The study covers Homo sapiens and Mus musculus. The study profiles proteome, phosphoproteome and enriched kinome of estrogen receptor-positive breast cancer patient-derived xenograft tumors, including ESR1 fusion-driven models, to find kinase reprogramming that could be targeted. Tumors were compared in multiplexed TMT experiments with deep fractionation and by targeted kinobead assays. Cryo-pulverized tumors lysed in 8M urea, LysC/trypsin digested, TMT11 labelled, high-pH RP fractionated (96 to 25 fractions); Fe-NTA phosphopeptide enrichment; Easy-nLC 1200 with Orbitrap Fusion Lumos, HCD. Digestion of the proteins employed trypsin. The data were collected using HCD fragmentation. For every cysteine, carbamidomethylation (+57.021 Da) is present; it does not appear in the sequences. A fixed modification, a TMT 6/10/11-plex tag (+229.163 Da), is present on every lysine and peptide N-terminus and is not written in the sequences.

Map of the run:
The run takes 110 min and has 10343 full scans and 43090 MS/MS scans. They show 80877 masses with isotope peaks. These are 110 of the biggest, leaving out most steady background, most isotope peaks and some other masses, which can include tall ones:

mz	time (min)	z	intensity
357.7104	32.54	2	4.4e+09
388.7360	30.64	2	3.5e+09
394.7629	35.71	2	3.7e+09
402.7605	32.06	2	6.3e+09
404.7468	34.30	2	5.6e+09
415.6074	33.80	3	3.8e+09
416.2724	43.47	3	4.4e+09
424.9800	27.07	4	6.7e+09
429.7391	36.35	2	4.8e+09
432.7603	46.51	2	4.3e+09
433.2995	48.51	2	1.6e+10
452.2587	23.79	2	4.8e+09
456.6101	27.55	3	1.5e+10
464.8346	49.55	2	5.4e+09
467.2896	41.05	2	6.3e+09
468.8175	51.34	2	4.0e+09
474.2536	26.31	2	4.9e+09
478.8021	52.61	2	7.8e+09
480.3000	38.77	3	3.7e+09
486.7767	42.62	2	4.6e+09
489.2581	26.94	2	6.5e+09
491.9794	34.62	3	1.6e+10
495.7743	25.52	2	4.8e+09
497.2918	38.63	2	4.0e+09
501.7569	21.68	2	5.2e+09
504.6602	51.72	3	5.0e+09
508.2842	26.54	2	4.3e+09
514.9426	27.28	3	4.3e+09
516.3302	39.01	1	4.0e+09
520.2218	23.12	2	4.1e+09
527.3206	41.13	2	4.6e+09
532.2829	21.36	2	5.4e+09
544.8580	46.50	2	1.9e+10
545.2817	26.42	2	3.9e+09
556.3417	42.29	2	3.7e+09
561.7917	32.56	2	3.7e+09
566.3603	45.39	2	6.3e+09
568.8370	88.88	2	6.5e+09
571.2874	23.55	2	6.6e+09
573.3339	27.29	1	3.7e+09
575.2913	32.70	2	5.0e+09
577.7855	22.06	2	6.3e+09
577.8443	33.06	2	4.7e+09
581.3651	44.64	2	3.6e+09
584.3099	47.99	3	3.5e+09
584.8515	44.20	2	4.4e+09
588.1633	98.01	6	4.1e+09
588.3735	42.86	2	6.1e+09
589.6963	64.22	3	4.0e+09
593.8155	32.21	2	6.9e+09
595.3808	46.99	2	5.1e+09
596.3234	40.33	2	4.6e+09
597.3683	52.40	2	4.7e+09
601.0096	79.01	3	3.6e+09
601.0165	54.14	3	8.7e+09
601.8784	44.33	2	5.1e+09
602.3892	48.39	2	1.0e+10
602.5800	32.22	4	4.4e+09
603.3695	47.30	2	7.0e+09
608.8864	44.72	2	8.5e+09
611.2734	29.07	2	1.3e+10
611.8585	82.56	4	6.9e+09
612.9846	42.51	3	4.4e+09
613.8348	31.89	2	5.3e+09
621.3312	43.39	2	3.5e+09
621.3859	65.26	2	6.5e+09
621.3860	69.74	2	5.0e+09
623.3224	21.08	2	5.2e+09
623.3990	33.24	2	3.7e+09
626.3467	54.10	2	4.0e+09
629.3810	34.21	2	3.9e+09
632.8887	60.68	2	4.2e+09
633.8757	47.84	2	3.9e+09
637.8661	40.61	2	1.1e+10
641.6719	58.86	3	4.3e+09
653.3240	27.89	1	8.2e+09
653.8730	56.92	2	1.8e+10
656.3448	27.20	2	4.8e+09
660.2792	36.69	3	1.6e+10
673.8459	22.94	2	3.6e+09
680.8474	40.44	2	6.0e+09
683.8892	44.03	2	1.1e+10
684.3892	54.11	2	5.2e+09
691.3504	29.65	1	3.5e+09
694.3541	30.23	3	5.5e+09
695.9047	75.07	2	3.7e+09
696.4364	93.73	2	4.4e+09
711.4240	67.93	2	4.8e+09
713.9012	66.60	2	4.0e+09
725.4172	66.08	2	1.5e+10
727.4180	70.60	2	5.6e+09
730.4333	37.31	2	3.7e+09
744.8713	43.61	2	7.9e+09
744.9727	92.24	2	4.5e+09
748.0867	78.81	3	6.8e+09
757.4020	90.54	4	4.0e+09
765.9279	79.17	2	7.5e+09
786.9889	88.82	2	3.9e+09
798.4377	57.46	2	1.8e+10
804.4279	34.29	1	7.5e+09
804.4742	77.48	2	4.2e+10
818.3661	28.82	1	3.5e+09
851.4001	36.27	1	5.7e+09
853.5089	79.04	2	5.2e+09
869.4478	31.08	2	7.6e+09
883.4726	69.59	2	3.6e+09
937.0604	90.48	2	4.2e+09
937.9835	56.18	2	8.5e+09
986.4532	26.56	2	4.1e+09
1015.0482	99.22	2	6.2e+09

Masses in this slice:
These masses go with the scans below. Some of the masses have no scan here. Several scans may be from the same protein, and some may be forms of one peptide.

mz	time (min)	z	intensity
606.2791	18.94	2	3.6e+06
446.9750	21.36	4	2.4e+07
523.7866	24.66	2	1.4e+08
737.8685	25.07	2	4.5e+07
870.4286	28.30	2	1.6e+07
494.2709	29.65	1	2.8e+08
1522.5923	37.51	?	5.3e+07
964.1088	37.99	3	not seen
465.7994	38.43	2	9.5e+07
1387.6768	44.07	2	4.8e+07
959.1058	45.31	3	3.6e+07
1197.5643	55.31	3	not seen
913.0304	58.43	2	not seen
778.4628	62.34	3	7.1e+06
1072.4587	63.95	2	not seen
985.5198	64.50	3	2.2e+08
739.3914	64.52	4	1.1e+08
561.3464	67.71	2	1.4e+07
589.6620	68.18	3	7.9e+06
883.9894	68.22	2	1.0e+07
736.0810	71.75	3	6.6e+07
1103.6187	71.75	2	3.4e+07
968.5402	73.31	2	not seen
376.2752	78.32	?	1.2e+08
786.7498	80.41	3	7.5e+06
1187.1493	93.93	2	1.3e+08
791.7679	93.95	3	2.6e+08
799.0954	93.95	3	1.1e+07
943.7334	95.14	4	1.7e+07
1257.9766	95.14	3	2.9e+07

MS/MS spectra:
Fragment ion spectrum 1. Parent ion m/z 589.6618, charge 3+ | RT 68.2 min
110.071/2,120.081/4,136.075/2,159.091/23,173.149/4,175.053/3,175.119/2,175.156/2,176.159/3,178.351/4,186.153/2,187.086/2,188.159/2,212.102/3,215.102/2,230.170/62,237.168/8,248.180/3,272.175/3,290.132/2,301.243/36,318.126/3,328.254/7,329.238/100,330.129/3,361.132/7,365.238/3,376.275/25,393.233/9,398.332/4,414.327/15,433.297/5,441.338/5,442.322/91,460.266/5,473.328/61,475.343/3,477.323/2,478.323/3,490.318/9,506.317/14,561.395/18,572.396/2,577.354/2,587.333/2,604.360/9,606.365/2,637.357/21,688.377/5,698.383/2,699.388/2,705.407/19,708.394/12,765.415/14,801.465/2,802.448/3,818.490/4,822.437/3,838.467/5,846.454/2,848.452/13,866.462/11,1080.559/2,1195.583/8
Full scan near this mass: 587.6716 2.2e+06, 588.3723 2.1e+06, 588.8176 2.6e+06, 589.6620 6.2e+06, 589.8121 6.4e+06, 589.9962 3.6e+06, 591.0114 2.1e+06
Rank 1: YIMAGTVDDVPK
Assignment confidence: 99%
Fragment ions: imm(Y) (136.075) | whole tag (230.170) | y2^2+ (237.168) | internal-VDD (330.129) | a1 (365.238) | y1 (376.275) | b1 (393.233) | y2 (473.328) | a2 (478.323) | b2 (506.317) | y3 (572.396) | b3 (637.357) | b4 (708.394) | b5 (765.415) | y5 (802.448) | a6 (838.467) | b6-H2O (848.452) | b6 (866.462) | b8 (1080.559) | b9 (1195.583)

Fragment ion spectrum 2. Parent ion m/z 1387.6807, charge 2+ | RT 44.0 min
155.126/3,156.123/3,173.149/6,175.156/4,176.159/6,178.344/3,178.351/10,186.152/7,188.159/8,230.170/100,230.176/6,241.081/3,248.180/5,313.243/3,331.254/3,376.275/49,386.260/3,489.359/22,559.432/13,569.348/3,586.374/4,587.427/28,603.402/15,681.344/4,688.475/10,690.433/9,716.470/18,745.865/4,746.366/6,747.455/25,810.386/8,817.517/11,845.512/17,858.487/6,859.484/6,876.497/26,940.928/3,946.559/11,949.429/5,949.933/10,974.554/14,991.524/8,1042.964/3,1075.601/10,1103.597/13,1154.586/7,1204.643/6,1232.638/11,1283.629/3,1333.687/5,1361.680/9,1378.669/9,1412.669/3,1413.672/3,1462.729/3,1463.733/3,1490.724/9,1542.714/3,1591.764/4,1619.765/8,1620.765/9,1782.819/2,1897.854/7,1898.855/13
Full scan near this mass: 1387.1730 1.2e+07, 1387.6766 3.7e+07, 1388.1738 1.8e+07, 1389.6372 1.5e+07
Rank 1: KEEEEEEEEYDEGSNLK isolated at M+1
Assignment confidence: 99%
Fragment ions: whole tag (230.170) | y1 (376.275) | y2 (489.359) | a1 (559.432) | y3-NH3 (586.374) | b1 (587.427) | y3 (603.402) | a2 (688.475) | y4 (690.433) | b2 (716.470) | b8^2+ (745.865) | b8^2+ iso1 (746.366) | y5 (747.455) | b9^2+ (810.386) | a3 (817.517) | b3 (845.512) | y6-H2O (858.487) | y6-H2O iso1 (859.484) | y6 (876.497) | a4 (946.559) | b11^2+ (949.429) | b11^2+ iso1 (949.933) | b4 (974.554) | y7 (991.524) | a5 (1075.601) | b5 (1103.597) | y8 (1154.586) | a6 (1204.643) | b6 (1232.638) | y9 (1283.629) | a7 (1333.687) | b7 (1361.680) | parent-NH3^2+ (1378.669) | y10 (1412.669) | y10 iso1 (1413.672) | a8 (1462.729) | a8 iso1 (1463.733) | b8 (1490.724) | a9 (1591.764) | b9 (1619.765) | b9 iso1 (1620.765) | b10 (1782.819) | b11 (1897.854) | b11 iso1 (1898.855)

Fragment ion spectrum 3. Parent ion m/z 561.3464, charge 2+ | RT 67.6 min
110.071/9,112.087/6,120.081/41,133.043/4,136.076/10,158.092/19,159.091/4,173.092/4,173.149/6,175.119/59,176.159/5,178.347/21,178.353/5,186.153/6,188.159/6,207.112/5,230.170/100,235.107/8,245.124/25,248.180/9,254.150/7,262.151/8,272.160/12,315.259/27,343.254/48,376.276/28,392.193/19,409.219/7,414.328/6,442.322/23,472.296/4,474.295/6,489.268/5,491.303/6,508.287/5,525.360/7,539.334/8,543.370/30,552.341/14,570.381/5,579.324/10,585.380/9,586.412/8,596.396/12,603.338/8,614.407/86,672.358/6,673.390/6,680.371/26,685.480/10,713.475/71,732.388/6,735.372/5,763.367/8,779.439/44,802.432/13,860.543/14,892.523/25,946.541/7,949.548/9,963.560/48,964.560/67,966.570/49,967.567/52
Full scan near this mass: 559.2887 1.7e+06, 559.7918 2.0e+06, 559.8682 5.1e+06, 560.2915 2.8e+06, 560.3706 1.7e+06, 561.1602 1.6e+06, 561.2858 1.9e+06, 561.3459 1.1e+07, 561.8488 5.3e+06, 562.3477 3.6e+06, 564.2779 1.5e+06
Rank 1: LVTAVFSR
Assignment confidence: 99%
Fragment ions: imm(R-NH3) (112.087) | imm(F) (120.081) | y1-NH3 (158.092) | internal-TA (173.092) | y1 (175.119) | internal-FS-CO (207.112) | whole tag (230.170) | internal-FS (235.107) | y2-NH3 (245.124) | internal-VTA-H2O (254.150) | y2 (262.151) | internal-VTA (272.160) | a1 (315.259) | b1 (343.254) | y3-NH3 (392.193) | y3 (409.219) | a2 (414.328) | b2 (442.322) | y4 (508.287) | b3-H2O (525.360) | b3 (543.370) | parent-H2O^2+ (552.341) | y5 (579.324) | a4 (586.412) | b4-H2O (596.396) | b4 (614.407) | y6 (680.371) | a5 (685.480) | b5 (713.475) | y7 (779.439) | b6 (860.543)

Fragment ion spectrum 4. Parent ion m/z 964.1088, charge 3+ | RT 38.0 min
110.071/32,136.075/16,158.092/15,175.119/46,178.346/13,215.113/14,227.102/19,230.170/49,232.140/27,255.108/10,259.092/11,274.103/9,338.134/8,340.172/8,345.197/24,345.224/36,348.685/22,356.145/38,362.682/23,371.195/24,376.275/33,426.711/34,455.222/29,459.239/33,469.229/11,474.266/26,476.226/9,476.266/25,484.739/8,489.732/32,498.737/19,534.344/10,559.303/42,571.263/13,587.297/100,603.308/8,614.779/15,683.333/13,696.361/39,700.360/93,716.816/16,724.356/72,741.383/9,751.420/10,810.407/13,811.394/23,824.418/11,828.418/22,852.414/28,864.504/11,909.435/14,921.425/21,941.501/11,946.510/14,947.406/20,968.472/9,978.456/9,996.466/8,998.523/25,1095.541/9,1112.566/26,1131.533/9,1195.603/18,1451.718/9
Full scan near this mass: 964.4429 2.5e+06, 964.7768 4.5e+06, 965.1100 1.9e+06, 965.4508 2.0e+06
Rank 1: DNQHQGSYSEGAQM(ox)NGIQPEEIGR
Assignment confidence: 99%
Fragment ions: imm(H) (110.071) | imm(Y) (136.075) | y1-NH3 (158.092) | y1 (175.119) | y2-NH3 (215.113) | internal-PE (227.102) | whole tag (230.170) | y2 (232.140) | internal-EE (259.092) | internal-SEG (274.103) | internal-SYS (338.134) | b1 (345.197) | y3 (345.224) | internal-PEE (356.145) | b4^2+ (362.682) | b5^2+ (426.711) | b6^2+ (455.222) | b2 (459.239) | internal-PEEI (469.229) | y4 (474.266) | b7-H2O^2+ (489.732) | b7^2+ (498.737) | a3 (559.303) | b8-H2O^2+ (571.263) | b3 (587.297) | y5 (603.308) | b9-H2O^2+ (614.779) | y6-NH3 (683.333) | a4 (696.361) | y6 (700.360) | b11^2+ (716.816) | b4 (724.356) | y7-H2O (810.407) | y7-NH3 (811.394) | a5 (824.418) | y7 (828.418) | b5 (852.414) | b6 (909.435) | y8 (941.501) | a7 (968.472) | b7-H2O (978.456) | b7 (996.466) | y9 (998.523) | y10-NH3 (1095.541) | y10 (1112.566) | y11-CH4SO (1195.603) | y14-CH4SO (1451.718)

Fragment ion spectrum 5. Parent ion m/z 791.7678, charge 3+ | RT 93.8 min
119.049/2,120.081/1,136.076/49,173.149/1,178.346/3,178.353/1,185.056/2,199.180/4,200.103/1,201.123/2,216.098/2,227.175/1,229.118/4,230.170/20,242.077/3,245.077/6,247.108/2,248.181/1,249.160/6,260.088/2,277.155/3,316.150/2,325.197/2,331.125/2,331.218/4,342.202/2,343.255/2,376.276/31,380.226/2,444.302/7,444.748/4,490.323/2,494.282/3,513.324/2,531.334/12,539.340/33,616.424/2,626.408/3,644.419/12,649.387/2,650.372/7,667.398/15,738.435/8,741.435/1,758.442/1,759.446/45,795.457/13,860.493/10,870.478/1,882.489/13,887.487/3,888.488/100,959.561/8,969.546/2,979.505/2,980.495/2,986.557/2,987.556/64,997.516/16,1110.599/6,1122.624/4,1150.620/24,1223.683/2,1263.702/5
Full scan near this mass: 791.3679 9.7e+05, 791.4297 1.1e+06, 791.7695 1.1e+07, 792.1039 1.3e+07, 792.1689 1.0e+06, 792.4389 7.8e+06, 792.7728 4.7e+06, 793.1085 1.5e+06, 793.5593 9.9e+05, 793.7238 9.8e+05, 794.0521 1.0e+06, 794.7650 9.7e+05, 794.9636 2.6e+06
Rank 1: TLSLDEVYLIDSGAQYK
Assignment confidence: 99%
Fragment ions: imm(Y) (136.076) | internal-LI-CO (199.180) | internal-AQ (200.103) | internal-LS (201.123) | internal-SGA (216.098) | internal-LI (227.175) | internal-LD (229.118) | whole tag (230.170) | internal-DSG-H2O (242.077) | internal-DE (245.077) | internal-YL-CO (249.160) | internal-DSG (260.088) | internal-YL (277.155) | internal-SLD (316.150) | internal-DSGA (331.125) | b1 (331.218) | internal-LID (342.202) | y1 (376.276) | b2 (444.302) | b3-H2O (513.324) | b3 (531.334) | y2 (539.340) | a4 (616.424) | b4-H2O (626.408) | b4 (644.419) | y3-H2O (649.387) | y3-NH3 (650.372) | y3 (667.398) | y4 (738.435) | b5-H2O (741.435) | b5 (759.446) | y5 (795.457) | a6 (860.493) | b6-H2O (870.478) | y6 (882.489) | b6 (888.488) | a7 (959.561) | b7-H2O (969.546) | y7-H2O (979.505) | y7-NH3 (980.495) | b7 (987.556) | y7 (997.516) | y8 (1110.599) | a8 (1122.624) | b8 (1150.620) | y9 (1223.683) | b9 (1263.702)

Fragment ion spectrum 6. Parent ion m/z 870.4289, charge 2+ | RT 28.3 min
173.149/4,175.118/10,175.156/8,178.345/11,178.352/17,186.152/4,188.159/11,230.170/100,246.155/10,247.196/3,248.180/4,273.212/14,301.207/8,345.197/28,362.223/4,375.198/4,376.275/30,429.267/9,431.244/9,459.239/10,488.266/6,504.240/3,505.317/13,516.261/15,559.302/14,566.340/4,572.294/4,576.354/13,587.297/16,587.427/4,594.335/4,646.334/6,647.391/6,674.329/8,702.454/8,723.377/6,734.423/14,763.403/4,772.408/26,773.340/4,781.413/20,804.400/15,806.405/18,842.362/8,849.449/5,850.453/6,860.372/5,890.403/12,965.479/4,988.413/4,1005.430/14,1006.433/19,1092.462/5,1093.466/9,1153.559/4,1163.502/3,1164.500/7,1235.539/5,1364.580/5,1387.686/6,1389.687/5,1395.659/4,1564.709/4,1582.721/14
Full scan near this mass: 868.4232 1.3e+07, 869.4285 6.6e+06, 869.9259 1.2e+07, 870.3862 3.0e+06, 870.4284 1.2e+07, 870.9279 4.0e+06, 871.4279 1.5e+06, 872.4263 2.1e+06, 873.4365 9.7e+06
Rank 1: DNGASTDDSAAEK isolated at M+1
Assignment confidence: 99%
Fragment ions: whole tag (230.170) | b1 (345.197) | y1 (376.275) | a2 (431.244) | b2 (459.239) | a3 (488.266) | y2 (505.317) | b3 (516.261) | a4 (559.302) | y3 (576.354) | b4 (587.297) | a5 (646.334) | y4 (647.391) | b5 (674.329) | y5 (734.423) | y6 (849.449) | y6 iso1 (850.453) | b7 (890.403) | b8 (1005.430) | b8 iso1 (1006.433) | b9 (1092.462) | b9 iso1 (1093.466) | b10 (1163.502) | b10 iso1 (1164.500)

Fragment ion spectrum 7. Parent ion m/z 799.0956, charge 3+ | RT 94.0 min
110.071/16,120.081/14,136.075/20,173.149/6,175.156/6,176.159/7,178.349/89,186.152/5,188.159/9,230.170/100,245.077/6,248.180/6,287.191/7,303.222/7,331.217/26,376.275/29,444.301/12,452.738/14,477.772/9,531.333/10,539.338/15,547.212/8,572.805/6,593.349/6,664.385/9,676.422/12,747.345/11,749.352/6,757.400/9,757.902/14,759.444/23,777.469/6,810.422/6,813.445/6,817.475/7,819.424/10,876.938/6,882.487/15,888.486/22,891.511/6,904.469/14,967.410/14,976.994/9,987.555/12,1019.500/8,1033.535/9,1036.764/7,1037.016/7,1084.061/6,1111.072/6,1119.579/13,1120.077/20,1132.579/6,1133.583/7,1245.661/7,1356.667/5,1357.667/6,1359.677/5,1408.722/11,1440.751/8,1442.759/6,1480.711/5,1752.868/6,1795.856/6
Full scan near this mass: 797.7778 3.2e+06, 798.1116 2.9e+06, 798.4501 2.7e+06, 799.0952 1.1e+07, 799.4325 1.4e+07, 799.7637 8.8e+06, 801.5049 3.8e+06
Compared with scan 5, the neutral mass is about 21.98 Da heavier. The peaks in common include scan 5's b2, b3, b5, b6, b7, y1, y2 and y6. Moved by the same mass: that scan's y7 to 1019.500, y8 to 1132.579, y9 to 1245.661.
Rank 1: TLSLDEVYLIDSGAQYK, carrying a sodium ion in place of a proton (+21.982 Da) at an undetermined site
Assignment confidence: 90%
Fragment ions: imm(Y) (136.075) | whole tag (230.170) | a1 (303.222) | b1 (331.217) | y1 (376.275) | b2 (444.301) | b3 (531.333) | y2 (539.338) | b5 (759.444) | y6 (882.487) | b6 (888.486) | b7 (987.555) | y7 (1019.500) | y8 (1132.579) | y8 iso1 (1133.583) | y9 (1245.661) | y10 (1408.722)

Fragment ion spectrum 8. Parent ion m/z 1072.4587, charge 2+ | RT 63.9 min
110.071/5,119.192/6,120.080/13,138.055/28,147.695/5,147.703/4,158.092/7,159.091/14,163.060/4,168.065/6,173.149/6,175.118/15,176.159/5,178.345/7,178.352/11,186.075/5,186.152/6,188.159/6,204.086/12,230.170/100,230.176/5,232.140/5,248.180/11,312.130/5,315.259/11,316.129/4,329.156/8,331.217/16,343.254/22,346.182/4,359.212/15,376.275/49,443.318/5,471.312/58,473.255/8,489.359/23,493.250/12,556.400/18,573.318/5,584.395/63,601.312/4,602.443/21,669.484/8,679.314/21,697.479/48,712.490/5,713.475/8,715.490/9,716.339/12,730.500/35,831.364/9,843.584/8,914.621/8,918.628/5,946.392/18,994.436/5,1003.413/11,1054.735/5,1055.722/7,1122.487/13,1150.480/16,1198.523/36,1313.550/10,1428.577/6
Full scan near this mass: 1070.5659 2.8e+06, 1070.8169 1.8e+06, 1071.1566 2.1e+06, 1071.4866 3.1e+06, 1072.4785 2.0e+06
Rank 1: ENQDDDGFWEGEFNGR
Assignment confidence: 99%
Fragment ions: imm(F) (120.080) | y1-NH3 (158.092) | imm(W) (159.091) | y1 (175.118) | whole tag (230.170) | y2 (232.140) | y3-NH3 (329.156) | a1 (331.217) | y3 (346.182) | b1 (359.212) | b2 (473.255) | y4 (493.250) | a3 (573.318) | b3 (601.312) | y6 (679.314) | b4 (716.339) | b5 (831.364) | b6 (946.392) | y8 (994.436) | b7 (1003.413) | a8 (1122.487) | b8 (1150.480) | y10 (1198.523) | y11 (1313.550) | y12 (1428.577)

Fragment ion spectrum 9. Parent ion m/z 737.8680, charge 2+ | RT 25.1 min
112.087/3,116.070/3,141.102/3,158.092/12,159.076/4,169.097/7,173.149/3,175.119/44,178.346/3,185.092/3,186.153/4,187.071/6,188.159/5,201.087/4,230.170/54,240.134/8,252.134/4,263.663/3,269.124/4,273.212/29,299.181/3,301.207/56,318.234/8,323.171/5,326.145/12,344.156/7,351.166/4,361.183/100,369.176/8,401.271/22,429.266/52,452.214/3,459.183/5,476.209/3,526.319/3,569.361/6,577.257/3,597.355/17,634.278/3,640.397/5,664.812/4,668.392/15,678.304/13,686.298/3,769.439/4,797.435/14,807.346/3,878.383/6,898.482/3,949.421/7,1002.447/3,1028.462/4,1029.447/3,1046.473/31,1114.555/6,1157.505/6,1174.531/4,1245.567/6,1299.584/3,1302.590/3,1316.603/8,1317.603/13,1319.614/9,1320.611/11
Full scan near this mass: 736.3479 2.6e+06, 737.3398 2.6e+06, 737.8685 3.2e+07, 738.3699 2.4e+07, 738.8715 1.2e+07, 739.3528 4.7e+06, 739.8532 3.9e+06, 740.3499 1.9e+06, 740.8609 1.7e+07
Rank 1: AQPAAETTDGER
Assignment confidence: 99%
Fragment ions: imm(R-NH3) (112.087) | internal-PA-CO (141.102) | y1-NH3 (158.092) | internal-GE-CO (159.076) | internal-PA (169.097) | y1 (175.119) | internal-GE (187.071) | internal-AE (201.087) | whole tag (230.170) | internal-PAA (240.134) | a1 (273.212) | b1 (301.207) | y3-NH3 (344.156) | y3 (361.183) | internal-PAAE (369.176) | a2 (401.271) | b2 (429.266) | y4-NH3 (459.183) | y4 (476.209) | b3 (526.319) | a4 (569.361) | y5 (577.257) | b4 (597.355) | a5 (640.397) | b5 (668.392) | y6 (678.304) | a6 (769.439) | b6 (797.435) | y7 (807.346) | y8 (878.383) | b7 (898.482) | y9 (949.421) | y10-H2O (1028.462) | y10-NH3 (1029.447) | y10 (1046.473) | b9 (1114.555) | y11-NH3 (1157.505) | y11 (1174.531)

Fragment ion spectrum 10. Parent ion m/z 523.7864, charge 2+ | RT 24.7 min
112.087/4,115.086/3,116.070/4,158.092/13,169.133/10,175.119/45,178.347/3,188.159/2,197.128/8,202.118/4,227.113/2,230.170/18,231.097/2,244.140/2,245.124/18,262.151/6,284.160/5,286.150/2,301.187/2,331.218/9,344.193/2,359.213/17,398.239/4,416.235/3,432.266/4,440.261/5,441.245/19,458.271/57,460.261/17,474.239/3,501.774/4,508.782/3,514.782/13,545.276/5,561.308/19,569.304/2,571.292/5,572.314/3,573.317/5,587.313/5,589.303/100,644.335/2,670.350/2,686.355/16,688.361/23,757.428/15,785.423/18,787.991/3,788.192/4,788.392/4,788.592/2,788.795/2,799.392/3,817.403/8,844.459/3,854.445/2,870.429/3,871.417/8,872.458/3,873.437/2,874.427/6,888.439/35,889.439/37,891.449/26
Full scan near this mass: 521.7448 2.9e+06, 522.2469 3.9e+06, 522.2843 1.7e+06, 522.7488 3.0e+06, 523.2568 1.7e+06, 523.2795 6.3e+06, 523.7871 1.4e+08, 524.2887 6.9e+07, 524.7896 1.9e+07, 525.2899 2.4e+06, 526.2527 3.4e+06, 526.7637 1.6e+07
Rank 1: ETEPVSR
Assignment confidence: 99%
Fragment ions: imm(R-NH3) (112.087) | y1-NH3 (158.092) | internal-PV-CO (169.133) | y1 (175.119) | internal-PV (197.128) | whole tag (230.170) | internal-TE (231.097) | y2-H2O (244.140) | y2-NH3 (245.124) | y2 (262.151) | internal-PVS (284.160) | a1 (331.218) | y3-NH3 (344.193) | b1 (359.213) | a2 (432.266) | y4-H2O (440.261) | y4-NH3 (441.245) | y4 (458.271) | b2 (460.261) | parent-H2O^2+ (514.782) | a3 (561.308) | y5-H2O (569.304) | b3-H2O (571.292) | y5 (587.313) | b3 (589.303) | y6-H2O (670.350) | b4 (686.355) | y6 (688.361) | a5 (757.428) | b5 (785.423) | a6 (844.459) | b6-H2O (854.445) | b6 (872.458)

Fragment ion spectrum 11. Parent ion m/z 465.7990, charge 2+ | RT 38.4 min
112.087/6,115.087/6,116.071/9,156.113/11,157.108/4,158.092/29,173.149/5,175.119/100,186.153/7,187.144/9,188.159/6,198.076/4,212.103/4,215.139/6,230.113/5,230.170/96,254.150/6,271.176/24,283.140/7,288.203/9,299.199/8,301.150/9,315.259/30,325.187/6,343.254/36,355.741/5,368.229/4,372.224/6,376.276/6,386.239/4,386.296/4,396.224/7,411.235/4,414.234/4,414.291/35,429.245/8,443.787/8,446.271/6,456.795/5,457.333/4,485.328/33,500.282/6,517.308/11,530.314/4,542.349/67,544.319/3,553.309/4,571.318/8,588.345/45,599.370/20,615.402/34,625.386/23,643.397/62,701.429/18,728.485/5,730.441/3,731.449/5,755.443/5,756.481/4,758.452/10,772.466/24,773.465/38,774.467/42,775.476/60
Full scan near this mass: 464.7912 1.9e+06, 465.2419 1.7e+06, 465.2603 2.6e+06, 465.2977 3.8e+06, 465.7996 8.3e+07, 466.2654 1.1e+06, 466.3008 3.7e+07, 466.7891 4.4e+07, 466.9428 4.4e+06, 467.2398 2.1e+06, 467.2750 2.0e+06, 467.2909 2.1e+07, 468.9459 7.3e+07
Rank 1: IAAGTLR
Assignment confidence: 99%
Fragment ions: imm(R-NH3) (112.087) | y1-H2O (157.108) | y1-NH3 (158.092) | y1 (175.119) | internal-TL-CO (187.144) | internal-AGT-H2O (212.103) | internal-TL (215.139) | internal-AGT (230.113) | whole tag (230.170) | y2-NH3 (271.176) | y2 (288.203) | internal-AAGT (301.150) | a1 (315.259) | b1 (343.254) | y3-NH3 (372.224) | a2 (386.296) | b2 (414.291) | y4-NH3 (429.245) | y4 (446.271) | parent-H2O^2+ (456.795) | a3 (457.333) | b3 (485.328) | y5-NH3 (500.282) | y5 (517.308) | b4 (542.349) | y6-NH3 (571.318) | y6 (588.345) | a5 (615.402) | b5-H2O (625.386) | b5 (643.397) | a6 (728.485) | b6 (756.481)

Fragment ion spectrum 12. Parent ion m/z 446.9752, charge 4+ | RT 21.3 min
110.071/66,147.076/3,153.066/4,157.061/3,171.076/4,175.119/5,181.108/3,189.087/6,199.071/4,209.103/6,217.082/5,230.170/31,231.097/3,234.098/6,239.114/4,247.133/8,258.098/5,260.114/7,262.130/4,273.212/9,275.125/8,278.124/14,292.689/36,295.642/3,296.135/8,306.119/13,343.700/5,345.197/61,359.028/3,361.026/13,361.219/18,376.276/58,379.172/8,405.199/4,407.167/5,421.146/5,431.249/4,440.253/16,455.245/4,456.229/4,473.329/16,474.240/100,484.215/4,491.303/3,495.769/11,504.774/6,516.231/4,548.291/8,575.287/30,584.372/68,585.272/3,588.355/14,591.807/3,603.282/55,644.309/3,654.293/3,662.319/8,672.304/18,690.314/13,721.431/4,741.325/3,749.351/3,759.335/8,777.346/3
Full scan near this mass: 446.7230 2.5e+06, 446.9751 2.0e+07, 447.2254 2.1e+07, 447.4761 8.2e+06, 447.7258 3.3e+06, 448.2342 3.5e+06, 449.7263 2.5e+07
Rank 1: DEESSEGTHHAK
Assignment confidence: 55%
Runners-up: DEESSDATHHAK 45%
More than one peptide fits the precursor and some of the fragments.
Fragment ions (first sequence): imm(H) (110.071) | internal-HA-CO (181.108) | internal-ES-CO (189.087) | internal-ES-H2O (199.071) | internal-HA (209.103) | internal-ES (217.082) | whole tag (230.170) | internal-TH (239.114) | internal-HH (275.125) | internal-GTH-H2O (278.124) | y3^2+ (292.689) | internal-GTH (296.135) | b1 (345.197) | y4^2+ (361.219) | y1 (376.276) | y6-H2O^2+ (431.249) | y6^2+ (440.253) | b2-H2O (456.229) | b2 (474.240) | y7-H2O^2+ (495.769) | y7^2+ (504.774) | y8^2+ (548.291) | a3 (575.287) | y3 (584.372) | b3-H2O (585.272) | y9^2+ (591.807) | b3 (603.282) | a4 (662.319) | b4-H2O (672.304) | b4 (690.314) | y4 (721.431) | a5 (749.351) | b5-H2O (759.335) | b5 (777.346)

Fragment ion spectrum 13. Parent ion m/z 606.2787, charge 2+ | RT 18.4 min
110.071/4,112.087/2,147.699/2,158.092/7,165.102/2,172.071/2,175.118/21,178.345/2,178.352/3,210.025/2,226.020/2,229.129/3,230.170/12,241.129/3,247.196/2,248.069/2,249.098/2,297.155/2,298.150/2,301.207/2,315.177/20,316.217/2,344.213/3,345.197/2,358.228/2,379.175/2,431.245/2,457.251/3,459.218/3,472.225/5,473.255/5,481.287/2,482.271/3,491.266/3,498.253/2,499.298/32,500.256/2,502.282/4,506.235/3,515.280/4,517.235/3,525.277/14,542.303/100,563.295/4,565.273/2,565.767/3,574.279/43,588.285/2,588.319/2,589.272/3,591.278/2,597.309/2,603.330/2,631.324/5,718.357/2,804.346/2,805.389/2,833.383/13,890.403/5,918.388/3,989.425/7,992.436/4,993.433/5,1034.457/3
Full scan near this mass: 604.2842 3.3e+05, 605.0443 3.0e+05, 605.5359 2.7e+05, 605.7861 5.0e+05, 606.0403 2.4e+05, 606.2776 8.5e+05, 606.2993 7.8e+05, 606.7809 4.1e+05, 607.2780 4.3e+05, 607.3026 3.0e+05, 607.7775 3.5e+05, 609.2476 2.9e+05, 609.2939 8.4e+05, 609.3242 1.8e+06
Rank 1: NSAESDGM(ox)R
Assignment confidence: 99%
Fragment ions: imm(R-NH3) (112.087) | y1-NH3 (158.092) | y1 (175.118) | whole tag (230.170) | y3-CH4SO (315.177) | a1 (316.217) | b1 (344.213) | y3 (379.175) | b2 (431.245) | b3 (502.282) | y5-CH4SO (517.235) | parent-CH4SO^2+ (574.279) | a4 (603.330) | b4 (631.324) | b5 (718.357) | y8-CH4SO (804.346) | a6 (805.389) | b6 (833.383) | b7 (890.403)

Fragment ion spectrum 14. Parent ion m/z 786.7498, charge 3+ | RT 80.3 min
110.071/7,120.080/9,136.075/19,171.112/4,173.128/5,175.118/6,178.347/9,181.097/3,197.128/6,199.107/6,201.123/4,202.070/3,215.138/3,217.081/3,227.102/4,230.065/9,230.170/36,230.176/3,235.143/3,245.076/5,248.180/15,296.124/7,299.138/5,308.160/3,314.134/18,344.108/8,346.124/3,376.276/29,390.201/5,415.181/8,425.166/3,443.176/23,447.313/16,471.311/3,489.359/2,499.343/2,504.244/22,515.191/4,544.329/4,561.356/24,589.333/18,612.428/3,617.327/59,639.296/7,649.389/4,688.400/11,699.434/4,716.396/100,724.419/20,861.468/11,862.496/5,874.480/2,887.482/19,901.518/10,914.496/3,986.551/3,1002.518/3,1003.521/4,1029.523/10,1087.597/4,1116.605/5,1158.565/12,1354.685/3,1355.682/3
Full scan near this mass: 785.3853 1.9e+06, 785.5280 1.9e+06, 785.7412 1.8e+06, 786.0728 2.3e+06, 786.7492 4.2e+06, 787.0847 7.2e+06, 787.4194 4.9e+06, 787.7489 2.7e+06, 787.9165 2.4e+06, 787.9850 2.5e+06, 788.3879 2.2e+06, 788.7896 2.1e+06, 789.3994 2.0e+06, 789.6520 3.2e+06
Rank 1: CNLVPTDEITVYYNAK
Assignment confidence: 99%
Fragment ions: imm(Y) (136.075) | internal-PT-CO (171.112) | internal-TV-CO (173.128) | internal-PT-H2O (181.097) | internal-VP (197.128) | internal-PT (199.107) | internal-TV (201.123) | internal-IT (215.138) | internal-TD (217.081) | whole tag (230.170) | internal-DE (245.076) | internal-PTD-H2O (296.124) | internal-PTD (314.134) | internal-TDE (346.124) | y1 (376.276) | b1 (390.201) | internal-PTDE (443.176) | y2 (447.313) | b2 (504.244) | y3-NH3 (544.329) | y3 (561.356) | a3 (589.333) | b3 (617.327) | a4 (688.400) | b4 (716.396) | y4 (724.419) | y5 (887.482) | b6 (914.496) | y6 (986.551) | b7 (1029.523) | y7 (1087.597) | b8 (1158.565) | b10-H2O (1354.685) | b10-NH3 (1355.682)

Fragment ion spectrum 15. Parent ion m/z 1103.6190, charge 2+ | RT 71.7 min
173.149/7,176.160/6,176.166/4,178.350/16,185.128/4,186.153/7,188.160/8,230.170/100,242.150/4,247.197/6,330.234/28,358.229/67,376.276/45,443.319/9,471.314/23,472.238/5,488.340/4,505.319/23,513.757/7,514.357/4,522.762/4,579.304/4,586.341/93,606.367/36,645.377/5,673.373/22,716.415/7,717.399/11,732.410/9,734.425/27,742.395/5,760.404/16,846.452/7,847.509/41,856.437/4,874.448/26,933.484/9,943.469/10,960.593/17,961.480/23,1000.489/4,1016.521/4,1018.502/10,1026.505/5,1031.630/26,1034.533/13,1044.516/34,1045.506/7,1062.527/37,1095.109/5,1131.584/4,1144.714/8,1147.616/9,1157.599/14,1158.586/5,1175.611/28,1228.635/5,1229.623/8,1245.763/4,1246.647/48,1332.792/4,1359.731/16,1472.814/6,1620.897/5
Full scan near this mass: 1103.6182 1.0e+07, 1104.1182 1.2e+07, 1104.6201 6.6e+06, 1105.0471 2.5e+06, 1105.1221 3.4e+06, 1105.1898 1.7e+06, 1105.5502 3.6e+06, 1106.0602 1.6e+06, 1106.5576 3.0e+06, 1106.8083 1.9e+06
Rank 1: QLDSSNSTIAILQTEK
Assignment confidence: 99%
Fragment ions: internal-IA (185.128) | whole tag (230.170) | internal-LQ (242.150) | a1 (330.234) | b1 (358.229) | y1 (376.276) | a2 (443.319) | b2 (471.314) | internal-LQTE (472.238) | y2 (505.319) | b3 (586.341) | y3 (606.367) | a4 (645.377) | b4 (673.373) | y4-H2O (716.415) | y4-NH3 (717.399) | a5 (732.410) | y4 (734.425) | b5-H2O (742.395) | b5 (760.404) | a6 (846.452) | y5 (847.509) | b6-H2O (856.437) | b6 (874.448) | a7 (933.484) | b7-H2O (943.469) | y6 (960.593) | b7 (961.480) | y7 (1031.630) | a8 (1034.533) | b8-H2O (1044.516) | b8-NH3 (1045.506) | b8 (1062.527) | parent-NH3^2+ (1095.109) | y8 (1144.714) | a9 (1147.616) | b9-H2O (1157.599) | b9-NH3 (1158.586) | b9 (1175.611) | b10-H2O (1228.635) | b10-NH3 (1229.623) | y9 (1245.763) | b10 (1246.647) | y10 (1332.792) | b11 (1359.731) | b12 (1472.814) | y13 (1620.897)

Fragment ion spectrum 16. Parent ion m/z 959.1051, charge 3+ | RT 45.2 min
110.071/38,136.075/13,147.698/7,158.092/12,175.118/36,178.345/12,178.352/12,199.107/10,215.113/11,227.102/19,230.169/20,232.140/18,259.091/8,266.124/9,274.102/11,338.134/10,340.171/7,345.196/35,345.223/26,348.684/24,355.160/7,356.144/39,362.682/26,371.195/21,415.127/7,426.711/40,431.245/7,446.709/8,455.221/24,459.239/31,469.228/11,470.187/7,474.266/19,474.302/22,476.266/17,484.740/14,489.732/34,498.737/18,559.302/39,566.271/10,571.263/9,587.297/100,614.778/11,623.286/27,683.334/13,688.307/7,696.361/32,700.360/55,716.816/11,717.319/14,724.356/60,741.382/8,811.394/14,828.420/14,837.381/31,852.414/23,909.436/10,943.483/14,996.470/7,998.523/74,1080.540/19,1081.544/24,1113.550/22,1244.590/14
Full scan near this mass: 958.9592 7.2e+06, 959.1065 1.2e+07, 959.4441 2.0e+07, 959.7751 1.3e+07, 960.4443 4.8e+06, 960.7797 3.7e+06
Compared with scan 4, the neutral mass is about 15.01 Da lighter. Recurring here: scan 4's b11^2+, y1, y2, y3, y4, y6, y7 and y9.
Rank 1: DNQHQGSYSEGAQMN(deam)GIQPEEIGR
Assignment confidence: 99%
Fragment ions: imm(H) (110.071) | imm(Y) (136.075) | y1-NH3 (158.092) | y1 (175.118) | internal-PE-CO (199.107) | y2-NH3 (215.113) | internal-PE (227.102) | whole tag (230.169) | y2 (232.140) | internal-EE (259.091) | internal-QH (266.124) | internal-SEG (274.102) | internal-SYS (338.134) | b1 (345.196) | y3 (345.223) | internal-QPE (355.160) | internal-PEE (356.144) | b4^2+ (362.682) | b5^2+ (426.711) | a2 (431.245) | b6-NH3^2+ (446.709) | b6^2+ (455.221) | b2 (459.239) | internal-PEEI (469.228) | y4 (474.266) | b7-H2O^2+ (489.732) | b7^2+ (498.737) | a3 (559.302) | b8-H2O^2+ (571.263) | b3 (587.297) | b9-H2O^2+ (614.778) | y6-NH3 (683.334) | b10^2+ (688.307) | a4 (696.361) | y6 (700.360) | b11^2+ (716.816) | b11^2+ iso1 (717.319) | b4 (724.356) | y7-NH3 (811.394) | y7 (828.420) | b5 (852.414) | b6 (909.436) | b7 (996.470) | y9 (998.523) | y10 (1113.550) | y11 (1244.590)

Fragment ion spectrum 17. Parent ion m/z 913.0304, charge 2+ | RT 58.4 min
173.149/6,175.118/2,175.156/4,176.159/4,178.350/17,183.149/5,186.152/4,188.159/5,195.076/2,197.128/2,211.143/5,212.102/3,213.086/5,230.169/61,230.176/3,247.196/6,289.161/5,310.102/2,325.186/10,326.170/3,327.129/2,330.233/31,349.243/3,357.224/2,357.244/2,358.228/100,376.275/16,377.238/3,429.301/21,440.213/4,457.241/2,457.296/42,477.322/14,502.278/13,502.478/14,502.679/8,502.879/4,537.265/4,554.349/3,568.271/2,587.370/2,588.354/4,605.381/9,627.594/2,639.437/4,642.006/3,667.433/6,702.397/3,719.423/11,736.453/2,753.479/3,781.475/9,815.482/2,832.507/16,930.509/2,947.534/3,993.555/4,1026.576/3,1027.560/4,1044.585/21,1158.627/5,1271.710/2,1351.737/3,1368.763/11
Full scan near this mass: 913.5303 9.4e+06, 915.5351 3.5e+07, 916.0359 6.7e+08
Rank 1: QVPLNPDLNQTK
Assignment confidence: 99%
Fragment ions: internal-PL-CO (183.149) | internal-VP (197.128) | internal-PL (211.143) | internal-NP (212.102) | internal-PD (213.086) | whole tag (230.169) | internal-PLN (325.186) | internal-PDL (326.170) | internal-NPD (327.129) | a1 (330.233) | b1 (358.228) | y1 (376.275) | a2 (429.301) | internal-LNPD (440.213) | internal-LNQT (457.241) | b2 (457.296) | y2 (477.322) | internal-PLNPD (537.265) | b3 (554.349) | internal-PDLNQ (568.271) | y3-H2O (587.370) | y3-NH3 (588.354) | y3 (605.381) | a4 (639.437) | b4 (667.433) | y4-NH3 (702.397) | y4 (719.423) | a5 (753.479) | b5 (781.475) | y5-NH3 (815.482) | y5 (832.507) | y6-NH3 (930.509) | y6 (947.534) | b7 (993.555) | y7-H2O (1026.576) | y7-NH3 (1027.560) | y7 (1044.585) | y8 (1158.627) | y9 (1271.710) | y10-NH3 (1351.737) | y10 (1368.763)

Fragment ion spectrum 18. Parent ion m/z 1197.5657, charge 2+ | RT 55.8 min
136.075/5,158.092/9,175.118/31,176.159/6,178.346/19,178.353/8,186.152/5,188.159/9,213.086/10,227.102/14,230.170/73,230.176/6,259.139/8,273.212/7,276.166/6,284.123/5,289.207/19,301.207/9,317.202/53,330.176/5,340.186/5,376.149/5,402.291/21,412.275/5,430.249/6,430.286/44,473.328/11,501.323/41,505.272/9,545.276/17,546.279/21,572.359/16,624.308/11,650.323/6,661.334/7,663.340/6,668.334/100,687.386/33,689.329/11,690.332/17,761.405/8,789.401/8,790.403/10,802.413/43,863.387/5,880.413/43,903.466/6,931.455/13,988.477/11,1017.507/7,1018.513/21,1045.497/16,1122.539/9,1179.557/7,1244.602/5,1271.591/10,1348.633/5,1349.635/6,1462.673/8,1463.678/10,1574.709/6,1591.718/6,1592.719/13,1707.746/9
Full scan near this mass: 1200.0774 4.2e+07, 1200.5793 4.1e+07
Rank 1: SLAADDEGGPELEPDYGTATR isolated at M+1
Assignment confidence: 99%
Fragment ions: imm(Y) (136.075) | y1-NH3 (158.092) | y1 (175.118) | internal-PD (213.086) | internal-PE (227.102) | whole tag (230.170) | y2-NH3 (259.139) | y2 (276.166) | internal-GPE (284.123) | a1 (289.207) | b1 (317.202) | y3-NH3 (330.176) | internal-PEL (340.186) | internal-PDY (376.149) | a2 (402.291) | b2-H2O (412.275) | b2 (430.286) | a3 (473.328) | b3 (501.323) | y5 (505.272) | b4 (572.359) | y6-H2O (650.323) | y6 (668.334) | b5 (687.386) | b6 (802.413) | y8-NH3 (863.387) | y8 (880.413) | b7 (931.455) | b8 (988.477) | a9 (1017.507) | a9 iso1 (1018.513) | b9 (1045.497) | y10 (1122.539) | b11 (1271.591) | y12 (1348.633) | y12 iso1 (1349.635) | y14 (1462.673) | y14 iso1 (1463.678) | y15 (1591.718) | y15 iso1 (1592.719)

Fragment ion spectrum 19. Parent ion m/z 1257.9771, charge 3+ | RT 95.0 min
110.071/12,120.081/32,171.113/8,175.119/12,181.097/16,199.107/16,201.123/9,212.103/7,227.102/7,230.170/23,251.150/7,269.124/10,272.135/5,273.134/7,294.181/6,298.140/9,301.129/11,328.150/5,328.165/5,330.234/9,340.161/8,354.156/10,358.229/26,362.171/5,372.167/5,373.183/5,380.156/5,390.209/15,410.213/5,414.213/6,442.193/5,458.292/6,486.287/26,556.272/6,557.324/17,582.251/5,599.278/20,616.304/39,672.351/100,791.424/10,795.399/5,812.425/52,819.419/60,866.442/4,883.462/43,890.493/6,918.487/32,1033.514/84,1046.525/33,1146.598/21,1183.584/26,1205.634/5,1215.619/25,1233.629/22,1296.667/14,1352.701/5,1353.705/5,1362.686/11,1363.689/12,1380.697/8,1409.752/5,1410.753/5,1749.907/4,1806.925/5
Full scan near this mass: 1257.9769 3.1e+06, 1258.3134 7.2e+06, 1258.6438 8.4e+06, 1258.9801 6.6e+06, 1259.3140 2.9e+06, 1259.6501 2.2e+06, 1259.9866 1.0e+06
Rank 1: QQADFVDLSFPTISSTGPNGAIIHYAPVPETNR
Assignment confidence: 99%
Fragment ions: imm(H) (110.071) | imm(F) (120.081) | internal-PT-CO (171.113) | y1 (175.119) | internal-PT-H2O (181.097) | internal-PT (199.107) | internal-LS (201.123) | internal-PN (212.103) | internal-PE (227.102) | whole tag (230.170) | internal-IH (251.150) | internal-GPN (269.124) | y2-NH3 (272.135) | internal-HY-CO (273.134) | internal-PVP (294.181) | internal-HY (301.129) | internal-PET (328.150) | a1 (330.234) | internal-PNGA (340.161) | b1 (358.229) | internal-DFV (362.171) | internal-HYA (372.167) | y3-NH3 (373.183) | y3 (390.209) | internal-IHY (414.213) | internal-PETN (442.193) | a2 (458.292) | b2 (486.287) | b3 (557.324) | y5-NH3 (599.278) | y5 (616.304) | b4 (672.351) | a5 (791.424) | y7-NH3 (795.399) | y7 (812.425) | b5 (819.419) | y8-NH3 (866.442) | y8 (883.462) | a6 (890.493) | b6 (918.487) | b7 (1033.514) | y9 (1046.525) | b8 (1146.598) | y10 (1183.584) | a9 (1205.634) | b9-H2O (1215.619) | b9 (1233.629) | y11 (1296.667) | a10 (1352.701) | a10 iso1 (1353.705) | b10-H2O (1362.686) | b24^2+ (1363.689) | b10 (1380.697) | y12 (1409.752) | y12 iso1 (1410.753)

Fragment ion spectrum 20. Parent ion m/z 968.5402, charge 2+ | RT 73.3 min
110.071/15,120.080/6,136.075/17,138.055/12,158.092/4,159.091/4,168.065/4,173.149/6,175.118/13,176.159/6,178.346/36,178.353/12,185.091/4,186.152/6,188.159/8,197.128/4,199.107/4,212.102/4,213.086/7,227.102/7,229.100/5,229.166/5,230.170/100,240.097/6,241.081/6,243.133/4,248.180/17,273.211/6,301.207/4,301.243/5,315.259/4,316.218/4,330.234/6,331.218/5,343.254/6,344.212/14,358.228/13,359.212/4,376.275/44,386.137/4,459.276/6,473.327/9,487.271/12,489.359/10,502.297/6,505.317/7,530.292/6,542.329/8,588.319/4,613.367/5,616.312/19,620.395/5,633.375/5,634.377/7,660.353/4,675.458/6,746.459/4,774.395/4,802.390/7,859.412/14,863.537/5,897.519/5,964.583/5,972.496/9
Rank 1: QEEWGLTSTSVLK
Assignment confidence: 99%
Fragment ions: imm(W) (159.091) | whole tag (230.170) | a1 (330.234) | b1 (358.228) | y1 (376.275) | a2 (459.276) | b2 (487.271) | y2 (489.359) | a3 (588.319) | b3 (616.312) | y4 (675.458) | a4 (774.395) | b4 (802.390) | b5 (859.412) | y6 (863.537) | y7 (964.583) | b6 (972.496)

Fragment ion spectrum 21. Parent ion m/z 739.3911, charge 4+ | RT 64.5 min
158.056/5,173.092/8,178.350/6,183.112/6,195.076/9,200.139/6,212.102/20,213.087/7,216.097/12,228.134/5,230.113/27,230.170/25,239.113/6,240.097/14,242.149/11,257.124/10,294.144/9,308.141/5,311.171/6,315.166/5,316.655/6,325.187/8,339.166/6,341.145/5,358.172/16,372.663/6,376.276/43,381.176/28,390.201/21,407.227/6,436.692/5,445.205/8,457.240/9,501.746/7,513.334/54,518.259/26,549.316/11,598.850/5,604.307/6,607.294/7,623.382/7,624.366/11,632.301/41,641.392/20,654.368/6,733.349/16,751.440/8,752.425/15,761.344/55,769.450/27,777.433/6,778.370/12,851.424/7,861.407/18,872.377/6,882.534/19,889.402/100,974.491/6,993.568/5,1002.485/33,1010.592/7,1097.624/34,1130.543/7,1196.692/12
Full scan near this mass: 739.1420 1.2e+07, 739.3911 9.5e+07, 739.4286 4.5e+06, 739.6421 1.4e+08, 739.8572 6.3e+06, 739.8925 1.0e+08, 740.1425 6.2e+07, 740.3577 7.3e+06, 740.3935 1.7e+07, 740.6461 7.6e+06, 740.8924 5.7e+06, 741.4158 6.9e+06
Rank 1: CQNEQLQTAVTQQVSQIQQHK
Assignment confidence: 99%
Fragment ions: internal-TA (173.092) | internal-QV-CO (200.139) | internal-QT-H2O (212.102) | internal-SQ (216.097) | internal-QV (228.134) | internal-QT (230.113) | whole tag (230.170) | internal-QL (242.149) | internal-QQ (257.124) | internal-QVS (315.166) | internal-TQQ (358.172) | y1 (376.276) | b1 (390.201) | internal-VTQQ (457.240) | y2 (513.334) | b2 (518.259) | y7^2+ (549.316) | y8^2+ (598.850) | a3 (604.307) | y3-H2O (623.382) | y3-NH3 (624.366) | b3 (632.301) | y3 (641.392) | y9-NH3^2+ (654.368) | a4 (733.349) | y4-H2O (751.440) | y4-NH3 (752.425) | b4 (761.344) | y4 (769.450) | y11^2+ (777.433) | a5 (861.407) | b5-NH3 (872.377) | y5 (882.534) | b5 (889.402) | a6 (974.491) | y6-NH3 (993.568) | b6 (1002.485) | y6 (1010.592) | y7 (1097.624) | b7 (1130.543) | y8 (1196.692)

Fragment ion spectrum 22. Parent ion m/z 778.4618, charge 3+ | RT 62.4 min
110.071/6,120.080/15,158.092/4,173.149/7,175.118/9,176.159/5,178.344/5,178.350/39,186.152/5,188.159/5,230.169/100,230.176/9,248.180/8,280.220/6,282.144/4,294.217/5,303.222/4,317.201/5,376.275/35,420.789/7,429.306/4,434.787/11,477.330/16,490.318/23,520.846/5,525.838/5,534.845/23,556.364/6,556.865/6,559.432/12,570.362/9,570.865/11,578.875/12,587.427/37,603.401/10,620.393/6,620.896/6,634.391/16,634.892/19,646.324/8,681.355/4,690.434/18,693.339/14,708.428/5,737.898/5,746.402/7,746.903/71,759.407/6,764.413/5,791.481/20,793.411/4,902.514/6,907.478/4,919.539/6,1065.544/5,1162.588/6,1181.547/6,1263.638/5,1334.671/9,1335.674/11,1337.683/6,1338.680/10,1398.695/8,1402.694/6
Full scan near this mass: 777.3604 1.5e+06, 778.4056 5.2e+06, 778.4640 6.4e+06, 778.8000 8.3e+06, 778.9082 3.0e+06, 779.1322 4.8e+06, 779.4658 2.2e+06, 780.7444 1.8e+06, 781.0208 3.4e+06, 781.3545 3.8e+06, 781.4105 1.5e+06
Rank 1: KPPSISAQFQTSLNK
Assignment confidence: 99%
Fragment ions: imm(F) (120.080) | whole tag (230.169) | internal-PPS (282.144) | b1^2+ (294.217) | y1 (376.275) | b4^2+ (434.787) | y2 (490.318) | b6-H2O^2+ (525.838) | b6^2+ (534.845) | a1 (559.432) | b7^2+ (570.362) | b7^2+ iso1 (570.865) | b1 (587.427) | y3 (603.401) | b8^2+ (634.391) | b8^2+ iso1 (634.892) | y4 (690.434) | y5 (791.481) | y6-NH3 (902.514) | y6 (919.539)

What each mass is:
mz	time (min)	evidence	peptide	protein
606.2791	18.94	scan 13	NSAESDGM(ox)R	Xpnpep1
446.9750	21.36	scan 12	DEESSEGTHHAK (uncertain)	NIPBL, if the peptide is right
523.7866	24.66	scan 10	ETEPVSR	Xpnpep1
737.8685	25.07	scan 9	AQPAAETTDGER	MYO9B
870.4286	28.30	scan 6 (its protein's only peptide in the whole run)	DNGASTDDSAAEK isolated at M+1	PLXDC2 (rests on one peptide)
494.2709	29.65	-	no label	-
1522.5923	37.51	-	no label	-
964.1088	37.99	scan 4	DNQHQGSYSEGAQM(ox)NGIQPEEIGR	USO1
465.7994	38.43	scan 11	IAAGTLR	DPH5
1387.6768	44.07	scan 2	KEEEEEEEEYDEGSNLK isolated at M+1	MLEC
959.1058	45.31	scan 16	DNQHQGSYSEGAQMN(deam)GIQPEEIGR	USO1
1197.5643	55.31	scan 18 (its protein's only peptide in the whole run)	SLAADDEGGPELEPDYGTATR isolated at M+1	ARVCF (rests on one peptide)
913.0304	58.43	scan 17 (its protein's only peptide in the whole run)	QVPLNPDLNQTK	SUZ12 (rests on one peptide)
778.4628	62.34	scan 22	KPPSISAQFQTSLNK	MYO9B
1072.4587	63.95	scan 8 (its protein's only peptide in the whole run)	ENQDDDGFWEGEFNGR	FCHSD2 (rests on one peptide)
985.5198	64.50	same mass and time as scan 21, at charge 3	CQNEQLQTAVTQQVSQIQQHK	USO1
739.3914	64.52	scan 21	CQNEQLQTAVTQQVSQIQQHK	USO1
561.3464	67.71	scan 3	LVTAVFSR	NIPBL
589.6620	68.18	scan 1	YIMAGTVDDVPK	MLEC
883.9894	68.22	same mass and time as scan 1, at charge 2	YIMAGTVDDVPK	MLEC
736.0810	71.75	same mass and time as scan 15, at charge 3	QLDSSNSTIAILQTEK	USO1
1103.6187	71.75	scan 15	QLDSSNSTIAILQTEK	USO1
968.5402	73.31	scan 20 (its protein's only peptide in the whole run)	QEEWGLTSTSVLK	R3HCC1 (rests on one peptide)
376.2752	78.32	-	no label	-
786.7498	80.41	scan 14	CNLVPTDEITVYYNAK	Iars1
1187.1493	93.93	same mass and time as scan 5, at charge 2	TLSLDEVYLIDSGAQYK	Xpnpep1
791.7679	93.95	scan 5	TLSLDEVYLIDSGAQYK	Xpnpep1
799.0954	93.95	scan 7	TLSLDEVYLIDSGAQYK with a sodium ion in place of a proton (+21.982 Da) (unlocalised)	Xpnpep1
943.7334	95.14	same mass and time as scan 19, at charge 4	QQADFVDLSFPTISSTGPNGAIIHYAPVPETNR	Xpnpep1
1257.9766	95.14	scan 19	QQADFVDLSFPTISSTGPNGAIIHYAPVPETNR	Xpnpep1

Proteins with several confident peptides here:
- Scans 1 and 2: 2 peptides of Malectin (MLEC, Q14165, Homo sapiens). These scans cover residues 209-220 and 230-246 of its 292 residues.
- Scans 4, 15, 16 and 21: 3 peptides of General vesicular transport factor p115 (USO1, O60763, Homo sapiens). These scans cover residues 678-698, 711-734 and 877-892 of its 962 residues.
- Scans 5, 7, 10, 13 and 19: 4 peptides of Xaa-Pro aminopeptidase 1 (Xpnpep1, Q6P1B1, Mus musculus). These scans cover residues 323-331, 372-421 and 615-621 of its 623 residues.
- Scans 9 and 22: 2 peptides of Unconventional myosin-IXb (MYO9B, Q13459, Homo sapiens). These scans cover residues 823-837 and 1370-1381 of its 2157 residues.